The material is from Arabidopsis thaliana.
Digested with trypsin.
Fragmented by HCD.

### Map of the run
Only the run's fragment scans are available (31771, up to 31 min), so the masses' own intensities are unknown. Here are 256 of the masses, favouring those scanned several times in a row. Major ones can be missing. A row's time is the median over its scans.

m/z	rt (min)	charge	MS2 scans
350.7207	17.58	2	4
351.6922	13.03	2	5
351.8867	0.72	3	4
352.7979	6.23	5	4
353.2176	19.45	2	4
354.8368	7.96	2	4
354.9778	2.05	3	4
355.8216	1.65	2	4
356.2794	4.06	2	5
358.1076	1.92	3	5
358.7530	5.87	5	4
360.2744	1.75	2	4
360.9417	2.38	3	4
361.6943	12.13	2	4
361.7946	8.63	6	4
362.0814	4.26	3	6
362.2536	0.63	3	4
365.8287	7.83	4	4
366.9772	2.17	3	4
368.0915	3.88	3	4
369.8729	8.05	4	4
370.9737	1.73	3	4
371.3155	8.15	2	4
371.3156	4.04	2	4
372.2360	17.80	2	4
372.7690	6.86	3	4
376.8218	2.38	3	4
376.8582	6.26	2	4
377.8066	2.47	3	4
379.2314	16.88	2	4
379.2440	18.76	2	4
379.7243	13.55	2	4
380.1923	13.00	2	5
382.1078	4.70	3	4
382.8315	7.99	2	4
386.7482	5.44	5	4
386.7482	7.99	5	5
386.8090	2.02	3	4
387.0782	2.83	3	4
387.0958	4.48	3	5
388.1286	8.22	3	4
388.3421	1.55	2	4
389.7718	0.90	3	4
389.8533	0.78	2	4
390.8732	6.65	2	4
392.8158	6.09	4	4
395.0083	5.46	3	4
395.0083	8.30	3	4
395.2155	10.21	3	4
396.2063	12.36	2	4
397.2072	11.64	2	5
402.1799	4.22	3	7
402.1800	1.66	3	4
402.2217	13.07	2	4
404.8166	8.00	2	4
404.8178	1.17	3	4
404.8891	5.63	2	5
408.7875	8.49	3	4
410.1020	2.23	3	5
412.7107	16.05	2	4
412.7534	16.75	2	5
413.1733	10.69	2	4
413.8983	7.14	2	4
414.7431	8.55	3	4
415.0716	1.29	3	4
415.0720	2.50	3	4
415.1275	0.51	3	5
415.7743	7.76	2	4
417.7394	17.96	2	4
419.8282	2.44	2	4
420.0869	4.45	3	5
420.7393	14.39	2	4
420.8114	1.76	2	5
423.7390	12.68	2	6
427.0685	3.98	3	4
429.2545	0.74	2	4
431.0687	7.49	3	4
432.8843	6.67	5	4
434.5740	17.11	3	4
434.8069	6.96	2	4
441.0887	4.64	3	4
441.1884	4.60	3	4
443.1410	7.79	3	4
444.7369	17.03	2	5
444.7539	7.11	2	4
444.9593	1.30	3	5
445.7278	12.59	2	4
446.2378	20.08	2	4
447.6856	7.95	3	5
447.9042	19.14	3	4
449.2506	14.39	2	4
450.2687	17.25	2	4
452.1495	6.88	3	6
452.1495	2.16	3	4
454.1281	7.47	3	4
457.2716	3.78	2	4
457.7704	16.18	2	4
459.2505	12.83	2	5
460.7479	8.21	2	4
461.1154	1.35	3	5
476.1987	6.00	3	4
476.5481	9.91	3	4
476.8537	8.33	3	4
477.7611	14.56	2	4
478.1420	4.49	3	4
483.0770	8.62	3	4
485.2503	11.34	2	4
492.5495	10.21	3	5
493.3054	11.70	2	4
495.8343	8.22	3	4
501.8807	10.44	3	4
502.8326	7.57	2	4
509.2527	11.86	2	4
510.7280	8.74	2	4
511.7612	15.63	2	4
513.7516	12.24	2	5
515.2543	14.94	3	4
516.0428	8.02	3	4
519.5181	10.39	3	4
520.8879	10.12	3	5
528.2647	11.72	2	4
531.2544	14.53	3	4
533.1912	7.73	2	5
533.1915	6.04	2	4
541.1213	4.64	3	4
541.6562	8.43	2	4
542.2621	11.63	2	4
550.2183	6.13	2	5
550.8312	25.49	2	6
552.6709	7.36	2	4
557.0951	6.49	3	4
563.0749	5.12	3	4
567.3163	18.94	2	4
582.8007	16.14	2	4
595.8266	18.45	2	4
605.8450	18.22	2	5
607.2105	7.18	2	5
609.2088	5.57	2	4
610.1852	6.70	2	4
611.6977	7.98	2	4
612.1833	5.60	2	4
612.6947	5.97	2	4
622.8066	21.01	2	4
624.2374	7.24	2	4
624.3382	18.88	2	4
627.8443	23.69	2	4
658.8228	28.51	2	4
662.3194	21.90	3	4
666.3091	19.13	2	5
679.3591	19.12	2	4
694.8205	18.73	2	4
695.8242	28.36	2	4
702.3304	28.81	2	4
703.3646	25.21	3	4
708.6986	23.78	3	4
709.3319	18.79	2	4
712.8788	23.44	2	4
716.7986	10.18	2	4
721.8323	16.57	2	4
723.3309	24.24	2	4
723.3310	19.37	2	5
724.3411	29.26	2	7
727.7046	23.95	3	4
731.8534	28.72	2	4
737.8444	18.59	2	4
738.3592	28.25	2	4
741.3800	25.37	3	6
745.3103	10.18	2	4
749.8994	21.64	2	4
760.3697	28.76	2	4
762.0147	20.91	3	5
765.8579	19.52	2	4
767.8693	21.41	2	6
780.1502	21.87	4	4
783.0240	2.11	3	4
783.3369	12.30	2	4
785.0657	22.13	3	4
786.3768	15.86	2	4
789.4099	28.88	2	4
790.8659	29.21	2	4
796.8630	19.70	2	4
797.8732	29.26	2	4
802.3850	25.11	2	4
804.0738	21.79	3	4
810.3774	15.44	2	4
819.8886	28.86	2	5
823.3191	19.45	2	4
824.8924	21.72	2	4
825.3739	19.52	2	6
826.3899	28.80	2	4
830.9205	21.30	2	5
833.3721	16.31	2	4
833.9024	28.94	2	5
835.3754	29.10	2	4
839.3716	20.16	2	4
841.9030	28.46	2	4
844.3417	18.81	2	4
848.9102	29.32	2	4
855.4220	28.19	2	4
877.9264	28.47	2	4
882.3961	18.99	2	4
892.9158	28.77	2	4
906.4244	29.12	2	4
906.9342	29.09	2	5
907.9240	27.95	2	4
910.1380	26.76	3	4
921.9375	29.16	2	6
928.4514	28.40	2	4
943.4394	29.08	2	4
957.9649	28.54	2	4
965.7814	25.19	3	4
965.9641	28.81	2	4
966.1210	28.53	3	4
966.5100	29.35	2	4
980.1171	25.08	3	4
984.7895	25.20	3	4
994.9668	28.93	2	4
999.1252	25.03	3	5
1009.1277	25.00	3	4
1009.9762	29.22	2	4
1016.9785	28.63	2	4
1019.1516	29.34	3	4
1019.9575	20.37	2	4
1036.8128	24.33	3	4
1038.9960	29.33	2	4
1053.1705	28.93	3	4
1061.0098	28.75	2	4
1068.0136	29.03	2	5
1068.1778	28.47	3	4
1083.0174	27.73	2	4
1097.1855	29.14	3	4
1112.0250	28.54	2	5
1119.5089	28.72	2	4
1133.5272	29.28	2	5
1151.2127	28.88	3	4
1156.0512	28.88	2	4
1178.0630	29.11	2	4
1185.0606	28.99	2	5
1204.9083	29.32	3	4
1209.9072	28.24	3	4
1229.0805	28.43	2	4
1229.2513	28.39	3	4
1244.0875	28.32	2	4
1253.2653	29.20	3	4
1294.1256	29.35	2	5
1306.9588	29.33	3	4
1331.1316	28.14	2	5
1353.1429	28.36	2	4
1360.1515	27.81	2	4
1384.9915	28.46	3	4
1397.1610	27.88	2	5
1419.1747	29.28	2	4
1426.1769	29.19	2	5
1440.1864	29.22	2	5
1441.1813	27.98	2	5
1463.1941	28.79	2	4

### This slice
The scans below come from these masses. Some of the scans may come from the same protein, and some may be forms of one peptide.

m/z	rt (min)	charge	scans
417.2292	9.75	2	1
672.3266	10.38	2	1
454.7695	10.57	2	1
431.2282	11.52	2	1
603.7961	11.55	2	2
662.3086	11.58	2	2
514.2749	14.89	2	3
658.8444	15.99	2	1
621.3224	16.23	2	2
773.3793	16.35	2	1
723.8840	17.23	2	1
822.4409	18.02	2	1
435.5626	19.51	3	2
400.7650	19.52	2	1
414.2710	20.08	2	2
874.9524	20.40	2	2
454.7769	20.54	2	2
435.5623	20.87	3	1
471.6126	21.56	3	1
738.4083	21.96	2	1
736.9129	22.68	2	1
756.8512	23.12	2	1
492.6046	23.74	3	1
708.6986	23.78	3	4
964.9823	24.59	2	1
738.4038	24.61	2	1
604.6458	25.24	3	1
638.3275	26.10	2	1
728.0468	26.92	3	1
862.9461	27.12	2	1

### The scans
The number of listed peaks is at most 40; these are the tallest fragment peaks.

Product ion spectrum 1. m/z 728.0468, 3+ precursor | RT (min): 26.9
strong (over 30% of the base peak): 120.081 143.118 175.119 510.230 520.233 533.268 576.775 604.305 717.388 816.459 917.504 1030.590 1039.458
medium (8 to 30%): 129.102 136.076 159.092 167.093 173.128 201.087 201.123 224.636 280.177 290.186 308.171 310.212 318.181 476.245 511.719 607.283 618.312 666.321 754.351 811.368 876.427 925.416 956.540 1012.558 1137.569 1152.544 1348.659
Proposed peptide: H(cam)LSDPFGNNLLTVIAGTAER (prob. 60%) / (cam)-HLSDPFGNNLLTVIAGTAER (prob. 10%)
Localization is not certain.
Ion assignments, taking the likeliest candidate:
| m/z | ion |
|---|---|
| 120.08 | immonium F |
| 167.09 | a1 |
| 173.13 | int(LS-CO) |
| 175.12 | y1 |
| 201.09 | int(AE) |
| 201.12 | int(LS) |
| 280.18 | a2 |
| 308.17 | b2 |
| 476.25 | y4 |
| 510.23 | b4 |
| 511.72 | b9-NH3^2+ |
| 520.23 | b9^2+ |
| 533.27 | y5 |
| 576.78 | b10^2+ |
| 604.31 | y6 |
| 607.28 | b5 |
| 717.39 | y7 |
| 754.35 | b6 |
| 811.37 | b7 |
| 816.46 | y8 |
| 917.50 | y9 |
| 925.42 | b8 |
| 1030.59 | y10 |
| 1039.46 | b9 |
| 1152.54 | b10 |
| 1348.66 | b12-H2O |

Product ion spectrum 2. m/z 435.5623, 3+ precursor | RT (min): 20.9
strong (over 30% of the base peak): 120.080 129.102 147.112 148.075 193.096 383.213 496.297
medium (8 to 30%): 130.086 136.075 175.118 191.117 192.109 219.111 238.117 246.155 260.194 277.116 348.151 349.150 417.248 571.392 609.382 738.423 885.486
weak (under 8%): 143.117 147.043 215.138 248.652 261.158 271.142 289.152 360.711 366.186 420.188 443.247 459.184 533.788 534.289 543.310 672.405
Proposed peptide: (cam)-YQAFELIHAR (prob. 70%)
Ion assignments:
| m/z | ion |
|---|---|
| 120.08 | immonium F |
| 136.08 | immonium Y |
| 175.12 | y1 |
| 191.12 | int(AF-CO) |
| 192.11 | y3^2+ |
| 193.10 | a1 |
| 219.11 | int(AF) |
| 246.16 | y2 |
| 248.65 | y4^2+ |
| 277.12 | int(FE) |
| 348.15 | int(AFE) |
| 349.15 | b2 |
| 360.71 | y6-H2O^2+ |
| 366.19 | y3-NH3 |
| 383.21 | y3 |
| 420.19 | b3 |
| 443.25 | y7^2+ |
| 496.30 | y4 |
| 533.79 | y9-H2O^2+ |
| 534.29 | y9-NH3^2+ |
| 609.38 | y5 |
| 738.42 | y6 |
| 885.49 | y7 |

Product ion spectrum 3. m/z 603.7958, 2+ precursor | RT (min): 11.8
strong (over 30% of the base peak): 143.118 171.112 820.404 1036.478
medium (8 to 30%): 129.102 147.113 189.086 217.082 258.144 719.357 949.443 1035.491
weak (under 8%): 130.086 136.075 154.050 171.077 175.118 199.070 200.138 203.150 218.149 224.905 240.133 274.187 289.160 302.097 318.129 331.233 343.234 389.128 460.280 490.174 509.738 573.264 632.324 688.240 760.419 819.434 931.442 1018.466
Proposed peptide: AVSETSD(cam)ELAK (prob. 65%) / AVSETSDE(cam)LAK (prob. 10%)
Localization is not certain.
Ion assignments, taking the likeliest candidate:
| m/z | ion |
|---|---|
| 129.10 | y1-H2O |
| 130.09 | y1-NH3 |
| 143.12 | a2 |
| 147.11 | y1 |
| 171.08 | int(TS-H2O) |
| 171.11 | b2 |
| 189.09 | int(TS) |
| 199.07 | int(SE-H2O) |
| 200.14 | y2-H2O |
| 217.08 | int(SE) |
| 218.15 | y2 |
| 240.13 | b3-H2O |
| 258.14 | b3 |
| 302.10 | int(D(cam)E) |
| 318.13 | int(SET) |
| 331.23 | y3 |
| 389.13 | int(SD(cam)E) |
| 460.28 | y4 |
| 490.17 | int(ETSD(cam)) |
| 509.74 | y9-H2O^2+ |
| 632.32 | y5 |
| 719.36 | y6 |
| 820.40 | y7 |
| 931.44 | y8-H2O |
| 949.44 | y8 |
| 1018.47 | y9-H2O |
| 1036.48 | y9 |

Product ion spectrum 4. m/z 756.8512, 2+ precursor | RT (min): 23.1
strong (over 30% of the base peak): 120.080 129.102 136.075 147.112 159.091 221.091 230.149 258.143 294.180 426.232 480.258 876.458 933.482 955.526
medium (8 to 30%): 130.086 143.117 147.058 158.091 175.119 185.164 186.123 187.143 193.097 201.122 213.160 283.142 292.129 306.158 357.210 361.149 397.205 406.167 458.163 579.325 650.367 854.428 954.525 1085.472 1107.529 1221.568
Proposed peptide: YGANC(pam)GPEAVWFK (prob. 90%)
Ion assignments:
| m/z | ion |
|---|---|
| 120.08 | immonium F |
| 129.10 | y1-H2O |
| 130.09 | y1-NH3 |
| 136.08 | immonium Y |
| 147.11 | y1 |
| 159.09 | immonium W |
| 193.10 | a2 |
| 221.09 | b2 |
| 292.13 | b3 |
| 294.18 | y2 |
| 397.21 | int(PEAV) |
| 406.17 | b4 |
| 480.26 | y3 |
| 579.33 | y4 |
| 650.37 | y5 |
| 876.46 | y7 |
| 933.48 | y8 |
| 1107.53 | y9 |
| 1221.57 | y10 |

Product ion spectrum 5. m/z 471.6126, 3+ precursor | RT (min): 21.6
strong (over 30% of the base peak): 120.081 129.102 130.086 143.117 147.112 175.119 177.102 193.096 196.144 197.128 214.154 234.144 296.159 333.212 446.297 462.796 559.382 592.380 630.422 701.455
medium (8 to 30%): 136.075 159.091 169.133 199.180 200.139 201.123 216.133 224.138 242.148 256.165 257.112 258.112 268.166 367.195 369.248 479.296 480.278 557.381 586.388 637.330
Proposed peptide: (cam)-LKVPPALNQFTK (prob. 40%)
Ion assignments:
| m/z | ion |
|---|---|
| 120.08 | immonium F |
| 129.10 | y1-H2O |
| 130.09 | y1-NH3 |
| 143.12 | a1 |
| 147.11 | y1 |
| 367.20 | y6-NH3^2+ |
| 592.38 | b5 |
| 637.33 | y5 |

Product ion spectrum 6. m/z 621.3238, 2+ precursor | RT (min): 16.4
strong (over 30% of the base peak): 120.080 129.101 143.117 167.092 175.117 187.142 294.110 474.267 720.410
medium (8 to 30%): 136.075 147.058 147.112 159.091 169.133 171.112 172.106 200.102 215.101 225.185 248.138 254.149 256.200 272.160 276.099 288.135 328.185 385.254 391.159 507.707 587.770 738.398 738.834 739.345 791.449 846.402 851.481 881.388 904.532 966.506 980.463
Proposed peptide: (cam)-AFDLGGHQIAR (prob. 35%)
Ion assignments:
| m/z | ion |
|---|---|
| 120.08 | immonium F |
| 175.12 | y1 |
| 248.14 | a2 |
| 391.16 | b3 |
| 738.40 | y7 |
| 851.48 | y8 |
| 966.51 | y9 |

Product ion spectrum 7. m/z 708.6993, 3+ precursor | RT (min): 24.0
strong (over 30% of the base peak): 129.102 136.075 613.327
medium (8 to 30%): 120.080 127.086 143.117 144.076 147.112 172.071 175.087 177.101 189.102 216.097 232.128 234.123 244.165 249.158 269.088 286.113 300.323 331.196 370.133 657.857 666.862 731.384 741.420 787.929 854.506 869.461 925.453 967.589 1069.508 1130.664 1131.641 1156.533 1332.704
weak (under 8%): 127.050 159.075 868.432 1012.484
Proposed peptide: YSPVTLEAKLTELSEADQK via the M+2 peak (prob. 55%)
Ion assignments:
| m/z | ion |
|---|---|
| 129.10 | y1-H2O |
| 136.08 | immonium Y |
| 147.11 | y1 |
| 657.86 | b12-H2O^2+ |
| 666.86 | b12^2+ |
| 731.38 | y13^2+ |
| 787.93 | y14^2+ |
| 1332.70 | b12 |

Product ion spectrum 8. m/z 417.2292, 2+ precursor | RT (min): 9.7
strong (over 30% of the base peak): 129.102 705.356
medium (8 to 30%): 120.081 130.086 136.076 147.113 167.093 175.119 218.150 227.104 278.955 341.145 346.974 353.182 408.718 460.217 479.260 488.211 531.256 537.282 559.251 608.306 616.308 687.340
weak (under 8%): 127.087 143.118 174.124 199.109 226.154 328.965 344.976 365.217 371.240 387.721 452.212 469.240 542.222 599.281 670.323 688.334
Proposed peptide: KPENFAK (prob. 99%)
Ion assignments:
| m/z | ion |
|---|---|
| 120.08 | immonium F |
| 129.10 | y1-H2O |
| 130.09 | y1-NH3 |
| 147.11 | y1 |
| 199.11 | int(PE-CO) |
| 218.15 | y2 |
| 226.15 | b2 |
| 227.10 | int(PE) |
| 341.15 | int(PEN) |
| 353.18 | y6^2+ |
| 365.22 | y3 |
| 408.72 | precursor-NH3^2+ |
| 452.21 | b4-NH3 |
| 469.24 | b4 |
| 479.26 | y4 |
| 488.21 | int(PENF) |
| 559.25 | int(PENFA) |
| 599.28 | b5-NH3 |
| 608.31 | y5 |
| 616.31 | b5 |
| 670.32 | b6-NH3 |
| 687.34 | b6 |
| 688.33 | y6-NH3 |
| 705.36 | y6 |

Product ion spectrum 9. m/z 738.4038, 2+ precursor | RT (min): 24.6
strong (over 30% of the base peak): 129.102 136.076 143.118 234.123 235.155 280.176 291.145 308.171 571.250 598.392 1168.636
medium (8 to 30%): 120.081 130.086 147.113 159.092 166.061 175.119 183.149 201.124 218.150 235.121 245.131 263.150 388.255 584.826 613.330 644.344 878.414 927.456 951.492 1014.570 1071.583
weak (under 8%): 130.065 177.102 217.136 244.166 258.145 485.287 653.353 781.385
Proposed peptide: (cam)-LHPGGPFDPLGLAK (prob. 60%) / LH(cam)PGGPFDPLGLAK (prob. 25%)
Localization is not certain.
Ion assignments, taking the likeliest candidate:
| m/z | ion |
|---|---|
| 120.08 | immonium F |
| 129.10 | y1-H2O |
| 130.09 | y1-NH3 |
| 143.12 | a1 |
| 147.11 | y1 |
| 201.12 | y2-NH3 |
| 218.15 | y2 |
| 235.12 | int(HP) |
| 280.18 | a2 |
| 308.17 | b2 |
| 388.26 | y4 |
| 571.25 | int(PGGPFD) |
| 584.83 | y12^2+ |
| 598.39 | y6 |
| 644.34 | y13-H2O^2+ |
| 653.35 | y13^2+ |
| 878.41 | b8 |
| 1014.57 | y10 |
| 1071.58 | y11 |
| 1168.64 | y12 |

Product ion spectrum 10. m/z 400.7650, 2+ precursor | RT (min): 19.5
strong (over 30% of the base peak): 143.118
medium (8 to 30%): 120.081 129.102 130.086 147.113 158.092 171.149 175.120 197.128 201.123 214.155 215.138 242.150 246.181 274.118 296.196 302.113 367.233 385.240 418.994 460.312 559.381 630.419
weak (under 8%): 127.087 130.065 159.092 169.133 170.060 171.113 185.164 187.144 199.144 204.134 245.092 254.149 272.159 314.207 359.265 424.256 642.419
Proposed peptide: LQVTVLK (prob. 65%) / NLLTLVK (prob. 10%)
More than one sequence is compatible with the scan.
Ion assignments, taking the likeliest candidate:
| m/z | ion |
|---|---|
| 129.10 | y1-H2O |
| 130.09 | y1-NH3 |
| 147.11 | y1 |
| 214.16 | a2 |
| 242.15 | b2 |
| 296.20 | int(TVL-H2O) |
| 314.21 | int(TVL) |
| 359.27 | y3 |
| 424.26 | b4-H2O |
| 460.31 | y4 |
| 559.38 | y5 |

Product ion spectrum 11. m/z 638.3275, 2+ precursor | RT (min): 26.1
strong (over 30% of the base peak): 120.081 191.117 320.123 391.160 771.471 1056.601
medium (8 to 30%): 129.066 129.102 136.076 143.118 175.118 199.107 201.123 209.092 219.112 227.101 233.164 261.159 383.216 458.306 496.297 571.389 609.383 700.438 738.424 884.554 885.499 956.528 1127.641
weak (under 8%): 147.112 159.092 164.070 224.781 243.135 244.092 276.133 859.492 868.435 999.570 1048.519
Proposed peptide: (fo)-YQAFELIHAR (prob. 85%)
Ion assignments:
| m/z | ion |
|---|---|
| 120.08 | immonium F |
| 136.08 | immonium Y |
| 164.07 | a1 |
| 175.12 | y1 |
| 191.12 | int(AF-CO) |
| 219.11 | int(AF) |
| 243.14 | int(EL) |
| 320.12 | b2 |
| 383.22 | y3 |
| 391.16 | b3 |
| 496.30 | y4 |
| 609.38 | y5 |
| 738.42 | y6 |
| 885.50 | y7 |
| 956.53 | y8 |

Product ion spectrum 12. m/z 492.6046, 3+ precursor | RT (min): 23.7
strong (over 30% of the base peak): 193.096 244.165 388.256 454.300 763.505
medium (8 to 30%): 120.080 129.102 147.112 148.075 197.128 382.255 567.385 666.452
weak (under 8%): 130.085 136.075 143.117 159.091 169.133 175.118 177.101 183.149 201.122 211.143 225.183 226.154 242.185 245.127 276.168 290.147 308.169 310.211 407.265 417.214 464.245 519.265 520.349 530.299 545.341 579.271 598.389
Proposed peptide: (cam)-LHPGGPFDPLGLAK (prob. 25%) / LH(cam)PGGPFDPLGLAK (prob. 10%)
Localization is not certain.
Ion assignments, taking the likeliest candidate:
| m/z | ion |
|---|---|
| 120.08 | immonium F |
| 129.10 | y1-H2O |
| 130.09 | y1-NH3 |
| 143.12 | a1 |
| 147.11 | y1 |
| 201.12 | y2-NH3 |
| 308.17 | b2 |
| 388.26 | y4 |
| 519.27 | b5 |
| 598.39 | y6 |

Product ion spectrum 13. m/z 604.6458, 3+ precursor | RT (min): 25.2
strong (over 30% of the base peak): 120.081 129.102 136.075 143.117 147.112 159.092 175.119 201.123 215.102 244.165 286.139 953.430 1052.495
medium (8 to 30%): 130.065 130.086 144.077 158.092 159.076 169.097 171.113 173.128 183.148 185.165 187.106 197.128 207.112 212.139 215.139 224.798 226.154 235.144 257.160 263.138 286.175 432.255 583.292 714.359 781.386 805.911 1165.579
Proposed peptide: VDAVVYLVD(cam)AYDKER (prob. 85%)
Ion assignments:
| m/z | ion |
|---|---|
| 136.08 | immonium Y |
| 158.09 | y1-NH3 |
| 175.12 | y1 |
| 187.11 | a2 |
| 215.10 | b2 |
| 286.14 | b3 |
| 432.26 | y3 |
| 583.29 | y9^2+ |
| 714.36 | y11^2+ |
| 781.39 | y6 |
| 953.43 | y7 |
| 1052.50 | y8 |
| 1165.58 | y9 |

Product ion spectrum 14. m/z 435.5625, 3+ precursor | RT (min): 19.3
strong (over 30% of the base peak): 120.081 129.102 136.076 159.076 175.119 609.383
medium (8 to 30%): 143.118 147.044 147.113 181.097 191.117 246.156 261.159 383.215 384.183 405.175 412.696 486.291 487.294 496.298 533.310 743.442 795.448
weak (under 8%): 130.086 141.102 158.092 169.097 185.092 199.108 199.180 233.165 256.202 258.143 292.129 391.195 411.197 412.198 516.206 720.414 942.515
Against scan 11, the neutral mass is about 29.03 Da heavier. Shared peaks include scan 11's y1, y3, y4 and y5.
Proposed peptide: YQAFE(cam)LIHAR (prob. 90%)
Ion assignments:
| m/z | ion |
|---|---|
| 120.08 | immonium F |
| 136.08 | immonium Y |
| 158.09 | y1-NH3 |
| 175.12 | y1 |
| 246.16 | y2 |
| 292.13 | b2 |
| 383.22 | y3 |
| 405.18 | int(AFE(cam)) |
| 496.30 | y4 |
| 609.38 | y5 |
| 795.45 | y6 |
| 942.52 | y7 |

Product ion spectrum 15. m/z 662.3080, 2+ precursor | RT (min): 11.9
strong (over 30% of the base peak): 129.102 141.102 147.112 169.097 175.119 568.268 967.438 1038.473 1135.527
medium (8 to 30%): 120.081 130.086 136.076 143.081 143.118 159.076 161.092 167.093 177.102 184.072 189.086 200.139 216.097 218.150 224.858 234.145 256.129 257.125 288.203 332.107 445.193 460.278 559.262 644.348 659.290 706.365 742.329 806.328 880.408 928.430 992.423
Proposed peptide: STPASC(pam)SEETLK (prob. 90%)
Ion assignments:
| m/z | ion |
|---|---|
| 129.10 | y1-H2O |
| 130.09 | y1-NH3 |
| 147.11 | y1 |
| 161.09 | a2 |
| 189.09 | b2 |
| 256.13 | int(PAS) |
| 559.26 | y10-H2O^2+ |
| 568.27 | y10^2+ |
| 706.37 | y6 |
| 880.41 | y7 |
| 967.44 | y8 |
| 1038.47 | y9 |
| 1135.53 | y10 |

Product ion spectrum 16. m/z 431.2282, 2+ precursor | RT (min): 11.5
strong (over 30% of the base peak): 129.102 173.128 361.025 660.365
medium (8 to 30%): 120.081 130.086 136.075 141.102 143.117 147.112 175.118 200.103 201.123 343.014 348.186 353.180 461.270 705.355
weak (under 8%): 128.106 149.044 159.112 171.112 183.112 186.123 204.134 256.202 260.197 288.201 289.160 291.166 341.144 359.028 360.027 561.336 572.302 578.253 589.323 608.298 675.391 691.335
Relative to scan 8, the neutral mass is about 28.00 Da heavier. Recurring here: scan 8's y1, y5, y6 and y6^2+.
Proposed peptide: (fo)-KPENFAK (prob. 85%)
Ion assignments:
| m/z | ion |
|---|---|
| 120.08 | immonium F |
| 129.10 | a1 |
| 130.09 | y1-NH3 |
| 147.11 | y1 |
| 201.12 | y2-NH3 |
| 341.14 | int(PEN) |
| 348.19 | y3-NH3 |
| 353.18 | y6^2+ |
| 608.30 | y5 |
| 705.36 | y6 |

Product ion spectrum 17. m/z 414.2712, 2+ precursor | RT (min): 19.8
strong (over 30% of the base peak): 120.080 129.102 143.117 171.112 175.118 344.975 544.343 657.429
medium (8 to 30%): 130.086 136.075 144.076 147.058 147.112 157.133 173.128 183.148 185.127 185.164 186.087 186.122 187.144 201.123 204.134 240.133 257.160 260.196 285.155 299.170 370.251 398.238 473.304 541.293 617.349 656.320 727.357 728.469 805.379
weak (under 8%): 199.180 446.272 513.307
Proposed peptide: (cam)-LNLIGIK (prob. 70%) / AVLGLNLK (prob. 10%)
More than one sequence is compatible with the scan.
Ion assignments, taking the likeliest candidate:
| m/z | ion |
|---|---|
| 129.10 | y1-H2O |
| 130.09 | y1-NH3 |
| 143.12 | a1 |
| 147.11 | y1 |
| 171.11 | b1 |
| 257.16 | a2 |
| 260.20 | y2 |
| 285.16 | b2 |
| 398.24 | b3 |
| 657.43 | y6 |

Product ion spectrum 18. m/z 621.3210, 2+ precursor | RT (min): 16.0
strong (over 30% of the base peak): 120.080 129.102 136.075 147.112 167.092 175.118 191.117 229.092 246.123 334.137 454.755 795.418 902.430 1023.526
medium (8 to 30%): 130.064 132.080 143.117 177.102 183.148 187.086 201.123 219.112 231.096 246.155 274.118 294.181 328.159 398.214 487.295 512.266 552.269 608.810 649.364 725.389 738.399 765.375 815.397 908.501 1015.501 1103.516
Proposed peptide: AFDLGGH(cam)QIAR (prob. 75%)
Ion assignments:
| m/z | ion |
|---|---|
| 120.08 | immonium F |
| 175.12 | y1 |
| 191.12 | a2 |
| 219.11 | b2 |
| 246.16 | y2 |
| 334.14 | b3 |
| 398.21 | y7^2+ |
| 454.76 | y8^2+ |
| 487.30 | y4 |
| 512.27 | y9^2+ |
| 738.40 | y6 |
| 795.42 | y7 |
| 908.50 | y8 |
| 1023.53 | y9 |

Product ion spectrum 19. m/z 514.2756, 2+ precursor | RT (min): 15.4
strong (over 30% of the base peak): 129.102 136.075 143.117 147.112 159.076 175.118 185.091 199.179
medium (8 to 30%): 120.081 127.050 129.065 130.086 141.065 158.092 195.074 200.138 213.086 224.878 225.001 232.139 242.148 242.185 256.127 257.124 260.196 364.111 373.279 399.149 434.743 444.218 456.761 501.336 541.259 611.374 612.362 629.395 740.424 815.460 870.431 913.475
Proposed peptide: DPE(cam)QGALLK (prob. 90%)
Ion assignments:
| m/z | ion |
|---|---|
| 129.10 | y1-H2O |
| 130.09 | y1-NH3 |
| 147.11 | y1 |
| 185.09 | a2 |
| 195.07 | b2-H2O |
| 213.09 | b2 |
| 242.15 | int(GAL) |
| 242.19 | y2-H2O |
| 257.12 | int(QGA) |
| 260.20 | y2 |
| 373.28 | y3 |
| 399.15 | b3 |
| 456.76 | y8^2+ |
| 501.34 | y5 |
| 612.36 | y6-NH3 |
| 629.40 | y6 |
| 815.46 | y7 |

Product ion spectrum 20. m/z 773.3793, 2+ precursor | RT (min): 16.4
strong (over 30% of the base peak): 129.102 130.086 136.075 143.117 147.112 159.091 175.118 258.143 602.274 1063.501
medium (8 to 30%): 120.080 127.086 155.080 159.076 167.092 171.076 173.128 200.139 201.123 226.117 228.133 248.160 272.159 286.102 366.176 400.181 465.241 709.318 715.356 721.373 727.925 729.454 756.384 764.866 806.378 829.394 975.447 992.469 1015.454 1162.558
Proposed peptide: GPQTVAYNLPNDEK (prob. 99%)
Ion assignments:
| m/z | ion |
|---|---|
| 127.09 | a2 |
| 129.10 | y1-H2O |
| 130.09 | y1-NH3 |
| 136.08 | immonium Y |
| 147.11 | y1 |
| 155.08 | b2 |
| 173.13 | int(TV-CO) |
| 200.14 | int(NL-CO) |
| 201.12 | int(TV) |
| 226.12 | int(PQ) |
| 228.13 | int(NL) |
| 258.14 | y2-H2O |
| 272.16 | int(TVA) |
| 366.18 | b4-H2O |
| 465.24 | b5-H2O |
| 602.27 | y5 |
| 715.36 | y6 |
| 764.87 | precursor-NH3^2+ |
| 829.39 | y7 |
| 975.45 | y8-NH3 |
| 992.47 | y8 |
| 1063.50 | y9 |
| 1162.56 | y10 |

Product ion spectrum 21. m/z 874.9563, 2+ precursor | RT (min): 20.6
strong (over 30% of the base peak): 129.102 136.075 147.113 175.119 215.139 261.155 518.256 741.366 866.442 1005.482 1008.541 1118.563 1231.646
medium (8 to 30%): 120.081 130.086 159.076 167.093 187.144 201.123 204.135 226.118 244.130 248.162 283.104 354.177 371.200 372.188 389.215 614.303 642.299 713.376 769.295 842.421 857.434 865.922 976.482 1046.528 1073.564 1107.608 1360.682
Proposed peptide: (cam)-YGLNHVTYLIEQNK (prob. 50%) / YGLNH(cam)VTYLIEQNK (prob. 25%)
Localization is not certain.
Ion assignments, taking the likeliest candidate:
| m/z | ion |
|---|---|
| 129.10 | y1-H2O |
| 130.09 | y1-NH3 |
| 136.08 | immonium Y |
| 147.11 | y1 |
| 201.12 | int(VT) |
| 244.13 | y2-NH3 |
| 261.16 | y2 |
| 372.19 | y3-NH3 |
| 389.22 | y3 |
| 518.26 | y4 |
| 614.30 | a5 |
| 642.30 | b5 |
| 713.38 | a6 |
| 741.37 | b6 |
| 842.42 | b7 |
| 866.44 | precursor-NH3^2+ |
| 1005.48 | b8 |
| 1008.54 | y8 |
| 1107.61 | y9 |
| 1118.56 | b9 |
| 1231.65 | b10 |
| 1360.68 | b11 |

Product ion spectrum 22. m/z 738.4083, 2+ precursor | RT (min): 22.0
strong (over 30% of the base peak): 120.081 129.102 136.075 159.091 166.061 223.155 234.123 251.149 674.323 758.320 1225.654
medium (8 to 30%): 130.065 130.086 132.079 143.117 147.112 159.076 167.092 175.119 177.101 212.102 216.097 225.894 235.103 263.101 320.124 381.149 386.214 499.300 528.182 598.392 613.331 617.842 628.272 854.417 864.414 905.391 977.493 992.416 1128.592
Proposed peptide: LHPGGPFD(cam)PLGLAK (prob. 35%)
Ion assignments:
| m/z | ion |
|---|---|
| 120.08 | immonium F |
| 129.10 | y1-H2O |
| 130.09 | y1-NH3 |
| 147.11 | y1 |
| 212.10 | int(PGG) |
| 223.16 | a2 |
| 251.15 | b2 |
| 598.39 | y6 |
| 613.33 | y12^2+ |
| 628.27 | int(PGGPFD(cam)) |
| 1128.59 | y11 |
| 1225.65 | y12 |

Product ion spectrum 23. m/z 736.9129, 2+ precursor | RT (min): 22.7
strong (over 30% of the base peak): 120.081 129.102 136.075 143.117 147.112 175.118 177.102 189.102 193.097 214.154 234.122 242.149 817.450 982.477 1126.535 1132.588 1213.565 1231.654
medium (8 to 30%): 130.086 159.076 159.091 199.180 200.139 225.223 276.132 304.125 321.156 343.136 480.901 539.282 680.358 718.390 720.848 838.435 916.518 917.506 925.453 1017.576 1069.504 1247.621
Proposed peptide: (cam)-LAVDTVVTNLQSR (prob. 30%)
Ion assignments:
| m/z | ion |
|---|---|
| 143.12 | a1 |
| 175.12 | y1 |
| 214.15 | a2 |
| 242.15 | b2 |
| 539.28 | b5-H2O |
| 718.39 | y6 |
| 817.45 | y7 |
| 916.52 | y8 |
| 1017.58 | y9 |
| 1132.59 | y10 |
| 1231.65 | y11 |

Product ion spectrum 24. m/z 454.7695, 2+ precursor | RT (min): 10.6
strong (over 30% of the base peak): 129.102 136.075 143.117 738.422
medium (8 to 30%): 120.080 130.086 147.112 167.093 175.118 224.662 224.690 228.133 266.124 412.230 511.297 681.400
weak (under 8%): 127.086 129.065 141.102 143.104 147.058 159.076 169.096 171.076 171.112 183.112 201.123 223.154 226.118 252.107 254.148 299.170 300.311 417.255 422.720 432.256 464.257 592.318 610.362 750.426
Proposed peptide: (cam)-LGAVVHQK (prob. 85%)
Ion assignments:
| m/z | ion |
|---|---|
| 129.07 | int(GA) |
| 129.10 | y1-H2O |
| 130.09 | y1-NH3 |
| 143.12 | a1 |
| 147.11 | y1 |
| 171.11 | b1 |
| 228.13 | b2 |
| 266.12 | int(HQ) |
| 299.17 | b3 |
| 412.23 | y3 |
| 464.26 | int(VVHQ) |
| 511.30 | y4 |
| 610.36 | y5 |
| 681.40 | y6 |
| 738.42 | y7 |

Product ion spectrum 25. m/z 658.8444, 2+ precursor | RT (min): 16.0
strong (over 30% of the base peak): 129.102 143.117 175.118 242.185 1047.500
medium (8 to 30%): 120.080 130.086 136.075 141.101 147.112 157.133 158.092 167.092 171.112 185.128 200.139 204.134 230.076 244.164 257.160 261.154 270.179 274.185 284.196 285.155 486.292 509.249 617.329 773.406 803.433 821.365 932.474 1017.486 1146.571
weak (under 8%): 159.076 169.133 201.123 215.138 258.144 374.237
Proposed peptide: (cam)-LVDESVNSQLR (prob. 75%)
Ion assignments:
| m/z | ion |
|---|---|
| 143.12 | a1 |
| 158.09 | y1-NH3 |
| 171.11 | b1 |
| 175.12 | y1 |
| 242.19 | a2 |
| 270.18 | b2 |
| 617.33 | y5 |
| 803.43 | y7 |
| 932.47 | y8 |
| 1047.50 | y9 |
| 1146.57 | y10 |

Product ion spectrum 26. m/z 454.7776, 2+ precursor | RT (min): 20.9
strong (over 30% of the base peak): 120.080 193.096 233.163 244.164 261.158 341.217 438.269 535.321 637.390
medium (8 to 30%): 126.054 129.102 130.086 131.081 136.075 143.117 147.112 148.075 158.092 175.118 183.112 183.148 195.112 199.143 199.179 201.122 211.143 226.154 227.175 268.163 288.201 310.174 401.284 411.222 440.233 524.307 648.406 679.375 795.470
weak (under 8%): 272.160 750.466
Proposed peptide: (cam)-TILLTYK (prob. 85%)
Ion assignments:
| m/z | ion |
|---|---|
| 129.10 | y1-H2O |
| 130.09 | y1-NH3 |
| 131.08 | a1 |
| 136.08 | immonium Y |
| 147.11 | y1 |
| 244.16 | a2 |
| 272.16 | b2 |
| 310.17 | y2 |
| 411.22 | y3 |
| 524.31 | y4 |
| 637.39 | y5 |
| 750.47 | y6 |

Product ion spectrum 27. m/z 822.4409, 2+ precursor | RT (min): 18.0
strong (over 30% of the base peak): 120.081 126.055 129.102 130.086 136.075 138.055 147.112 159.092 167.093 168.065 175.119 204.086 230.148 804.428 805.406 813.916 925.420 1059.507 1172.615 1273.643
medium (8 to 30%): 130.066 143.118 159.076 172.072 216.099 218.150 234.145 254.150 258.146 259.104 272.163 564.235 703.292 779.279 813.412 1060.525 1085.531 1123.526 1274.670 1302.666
Proposed peptide: LGTVTLGNSYH(cam)SPLK (prob. 35%)
Ion assignments:
| m/z | ion |
|---|---|
| 129.10 | y1-H2O |
| 130.09 | y1-NH3 |
| 136.08 | immonium Y |
| 143.12 | a2 |
| 147.11 | y1 |
| 254.15 | b3-H2O |
| 258.15 | int(GTV) |
| 259.10 | int(GNS) |
| 272.16 | b3 |
| 813.92 | precursor-NH3^2+ |
| 1059.51 | y9 |
| 1172.62 | y10 |
| 1273.64 | y11 |

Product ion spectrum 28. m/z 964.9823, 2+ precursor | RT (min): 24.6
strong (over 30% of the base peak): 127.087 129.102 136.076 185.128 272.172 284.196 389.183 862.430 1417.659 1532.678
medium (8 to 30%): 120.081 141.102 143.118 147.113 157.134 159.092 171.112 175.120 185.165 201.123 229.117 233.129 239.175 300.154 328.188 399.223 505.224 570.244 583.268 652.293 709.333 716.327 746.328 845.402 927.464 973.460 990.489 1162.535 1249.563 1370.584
Proposed peptide: LAVIDPASGDQPLFNEDK (prob. 99%)
Ion assignments:
| m/z | ion |
|---|---|
| 120.08 | immonium F |
| 129.10 | y1-H2O |
| 143.12 | int(AV-CO) |
| 147.11 | y1 |
| 157.13 | a2 |
| 171.11 | int(AV) |
| 185.13 | b2 |
| 201.12 | int(ID-CO) |
| 229.12 | int(ID) |
| 284.20 | b3 |
| 328.19 | int(VID) |
| 399.22 | int(AVID) |
| 505.22 | y4 |
| 652.29 | y5 |
| 709.33 | y13^2+ |
| 716.33 | int(PLFNED) |
| 845.40 | y7-NH3 |
| 862.43 | y7 |
| 973.46 | y8-NH3 |
| 990.49 | y8 |
| 1162.54 | y10 |
| 1249.56 | y11 |
| 1417.66 | y13 |
| 1532.68 | y14 |

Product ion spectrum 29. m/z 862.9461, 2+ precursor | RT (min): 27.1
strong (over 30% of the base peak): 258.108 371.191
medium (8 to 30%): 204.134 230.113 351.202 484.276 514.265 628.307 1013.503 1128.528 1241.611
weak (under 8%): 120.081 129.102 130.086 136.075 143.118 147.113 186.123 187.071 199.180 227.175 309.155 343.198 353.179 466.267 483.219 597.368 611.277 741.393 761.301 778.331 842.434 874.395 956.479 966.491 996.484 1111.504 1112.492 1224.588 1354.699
Proposed peptide: (fo)-TGALLLDGNTLNYFGK (prob. 80%) / T(fo)GALLLDGNTLNYFGK (prob. 5%)
Localization is not certain.
Ion assignments, taking the likeliest candidate:
| m/z | ion |
|---|---|
| 120.08 | immonium F |
| 129.10 | y1-H2O |
| 130.09 | y1-NH3 |
| 136.08 | immonium Y |
| 147.11 | y1 |
| 186.12 | y2-H2O |
| 187.07 | b2 |
| 199.18 | int(LL-CO) |
| 204.13 | y2 |
| 227.18 | int(LL) |
| 230.11 | a3 |
| 258.11 | b3 |
| 343.20 | a4 |
| 351.20 | y3 |
| 353.18 | b4-H2O |
| 371.19 | b4 |
| 466.27 | b5-H2O |
| 484.28 | b5 |
| 514.27 | y4 |
| 611.28 | y5-NH3 |
| 628.31 | y5 |
| 741.39 | y6 |
| 842.43 | y7 |
| 956.48 | y8 |
| 966.49 | b10-H2O |
| 996.48 | y9-NH3 |
| 1013.50 | y9 |
| 1111.50 | y10-NH3 |
| 1128.53 | y10 |
| 1224.59 | y11-NH3 |
| 1241.61 | y11 |
| 1354.70 | y12 |

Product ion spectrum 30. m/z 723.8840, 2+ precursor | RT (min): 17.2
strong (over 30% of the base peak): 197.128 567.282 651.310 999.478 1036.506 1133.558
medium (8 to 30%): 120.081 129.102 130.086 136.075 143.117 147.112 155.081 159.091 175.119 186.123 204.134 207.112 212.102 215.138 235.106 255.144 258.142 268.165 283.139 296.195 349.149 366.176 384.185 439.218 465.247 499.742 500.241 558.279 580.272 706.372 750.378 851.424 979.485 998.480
Proposed peptide: LTVPGGATVAC(pam)STAK (prob. 70%)
Ion assignments:
| m/z | ion |
|---|---|
| 129.10 | y1-H2O |
| 130.09 | y1-NH3 |
| 147.11 | y1 |
| 155.08 | int(PG) |
| 197.13 | b2-H2O |
| 212.10 | int(PGG) |
| 215.14 | b2 |
| 283.14 | int(PGGA) |
| 296.20 | b3-H2O |
| 384.19 | int(PGGAT) |
| 558.28 | y12-H2O^2+ |
| 567.28 | y12^2+ |
| 580.27 | y5 |
| 651.31 | y6 |
| 750.38 | y7 |
| 851.42 | y8 |
| 979.49 | y10 |
| 1036.51 | y11 |
| 1133.56 | y12 |

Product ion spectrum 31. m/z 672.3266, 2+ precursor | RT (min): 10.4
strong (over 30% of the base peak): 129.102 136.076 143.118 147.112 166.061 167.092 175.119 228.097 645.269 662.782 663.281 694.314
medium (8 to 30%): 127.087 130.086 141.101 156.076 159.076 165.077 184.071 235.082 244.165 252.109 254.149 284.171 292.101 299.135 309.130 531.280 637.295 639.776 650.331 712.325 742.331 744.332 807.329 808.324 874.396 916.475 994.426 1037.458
Proposed peptide: (fo)-AQAEAEGKPAESK (prob. 35%)
Ion assignments:
| m/z | ion |
|---|---|
| 129.10 | y1-H2O |
| 130.09 | y1-NH3 |
| 147.11 | y1 |
| 228.10 | b2 |
| 299.14 | b3 |
| 531.28 | y5 |
| 916.48 | y9 |

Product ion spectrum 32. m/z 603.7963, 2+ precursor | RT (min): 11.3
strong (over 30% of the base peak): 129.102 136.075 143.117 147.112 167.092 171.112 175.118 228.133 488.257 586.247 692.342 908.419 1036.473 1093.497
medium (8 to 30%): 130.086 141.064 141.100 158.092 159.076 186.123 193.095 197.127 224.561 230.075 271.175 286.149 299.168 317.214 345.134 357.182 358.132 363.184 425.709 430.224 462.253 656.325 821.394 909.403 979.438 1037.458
Proposed peptide: IGGASETEVSEK (prob. 99%)
Ion assignments:
| m/z | ion |
|---|---|
| 129.10 | y1-H2O |
| 130.09 | y1-NH3 |
| 141.06 | int(AS-H2O) |
| 143.12 | a2 |
| 147.11 | y1 |
| 159.08 | int(AS) |
| 171.11 | b2 |
| 228.13 | b3 |
| 271.18 | a4 |
| 299.17 | b4 |
| 363.18 | y3 |
| 462.25 | y4 |
| 692.34 | y6 |
| 821.39 | y7 |
| 908.42 | y8 |
| 1036.47 | y10 |
| 1093.50 | y11 |

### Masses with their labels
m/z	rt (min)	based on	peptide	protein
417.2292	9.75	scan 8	KPENFAK	LHCB5
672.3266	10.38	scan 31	(fo)-AQAEAEGKPAESK (only a guess)	RPL7AB, if the peptide is right
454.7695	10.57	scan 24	(cam)-LGAVVHQK	RPL7AB (or a close relative)
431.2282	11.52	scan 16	(fo)-KPENFAK	LHCB5
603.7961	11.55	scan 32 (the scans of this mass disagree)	IGGASETEVSEK	At2g33210
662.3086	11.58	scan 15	STPASC(pam)SEETLK	At5g27450
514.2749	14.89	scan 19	DPE(cam)QGALLK	LHCB5
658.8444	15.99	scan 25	(cam)-LVDESVNSQLR (uncertain)	Eukaryotic translation initiation factor 3 subunit L (Q8H152), if the peptide is right
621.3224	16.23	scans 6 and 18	AFDLGGH(cam)QIAR (uncertain)	SAR1B (or a close relative), if the peptide is right
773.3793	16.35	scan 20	GPQTVAYNLPNDEK	NUDT3
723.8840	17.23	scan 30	LTVPGGATVAC(pam)STAK (uncertain)	ASN1, if the peptide is right
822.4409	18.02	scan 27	LGTVTLGNSYH(cam)SPLK (only a guess)	T20H2.2, if the peptide is right
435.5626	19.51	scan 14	YQAFE(cam)LIHAR	LHCB5
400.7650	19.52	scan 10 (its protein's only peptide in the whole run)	LQVTVLK (uncertain)	Uncharacterized protein (A0A178VP60), if the peptide is right (rests on one peptide)
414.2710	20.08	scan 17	(cam)-LNLIGIK (uncertain)	CCT7, if the peptide is right
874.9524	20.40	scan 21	(cam)-YGLNHVTYLIEQNK (only a guess)	RPL7AB (or a close relative), if the peptide is right
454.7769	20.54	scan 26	(cam)-TILLTYK	Eukaryotic translation initiation factor 3 subunit L (Q8H152)
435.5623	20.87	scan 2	(cam)-YQAFELIHAR (uncertain)	LHCB5, if the peptide is right
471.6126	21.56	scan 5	(cam)-LKVPPALNQFTK (only a guess)	RPL7AB (or a close relative), if the peptide is right
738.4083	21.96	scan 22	LHPGGPFD(cam)PLGLAK (only a guess)	LHCB5, if the peptide is right
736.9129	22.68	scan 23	(cam)-LAVDTVVTNLQSR (only a guess)	At2g33210, if the peptide is right
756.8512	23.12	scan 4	YGANC(pam)GPEAVWFK	LHCB5
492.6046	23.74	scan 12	(cam)-LHPGGPFDPLGLAK (only a guess)	LHCB5, if the peptide is right
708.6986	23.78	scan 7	YSPVTLEAKLTELSEADQK via the M+2 peak (uncertain)	NUDT3, if the peptide is right
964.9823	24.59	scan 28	LAVIDPASGDQPLFNEDK	ASN1
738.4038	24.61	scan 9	(cam)-LHPGGPFDPLGLAK (site uncertain)	LHCB5
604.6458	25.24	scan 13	VDAVVYLVD(cam)AYDKER	SAR1B (or a close relative)
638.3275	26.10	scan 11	(fo)-YQAFELIHAR	LHCB5
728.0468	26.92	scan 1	H(cam)LSDPFGNNLLTVIAGTAER (uncertain)	LHCB5, if the peptide is right
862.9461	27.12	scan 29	(fo)-TGALLLDGNTLNYFGK (site uncertain)	LHCB5

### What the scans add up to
- Scans 4, 8, 9, 11, 14, 16, 19 and 29: 6 peptides of Chlorophyll a-b binding protein CP26, chloroplastic (LHCB5, Q9XF89). These scans cover residues 103-119, 137-165 and 200-222 of its 280 residues. Scans 1, 2, 3, 12 and 22 may belong here too.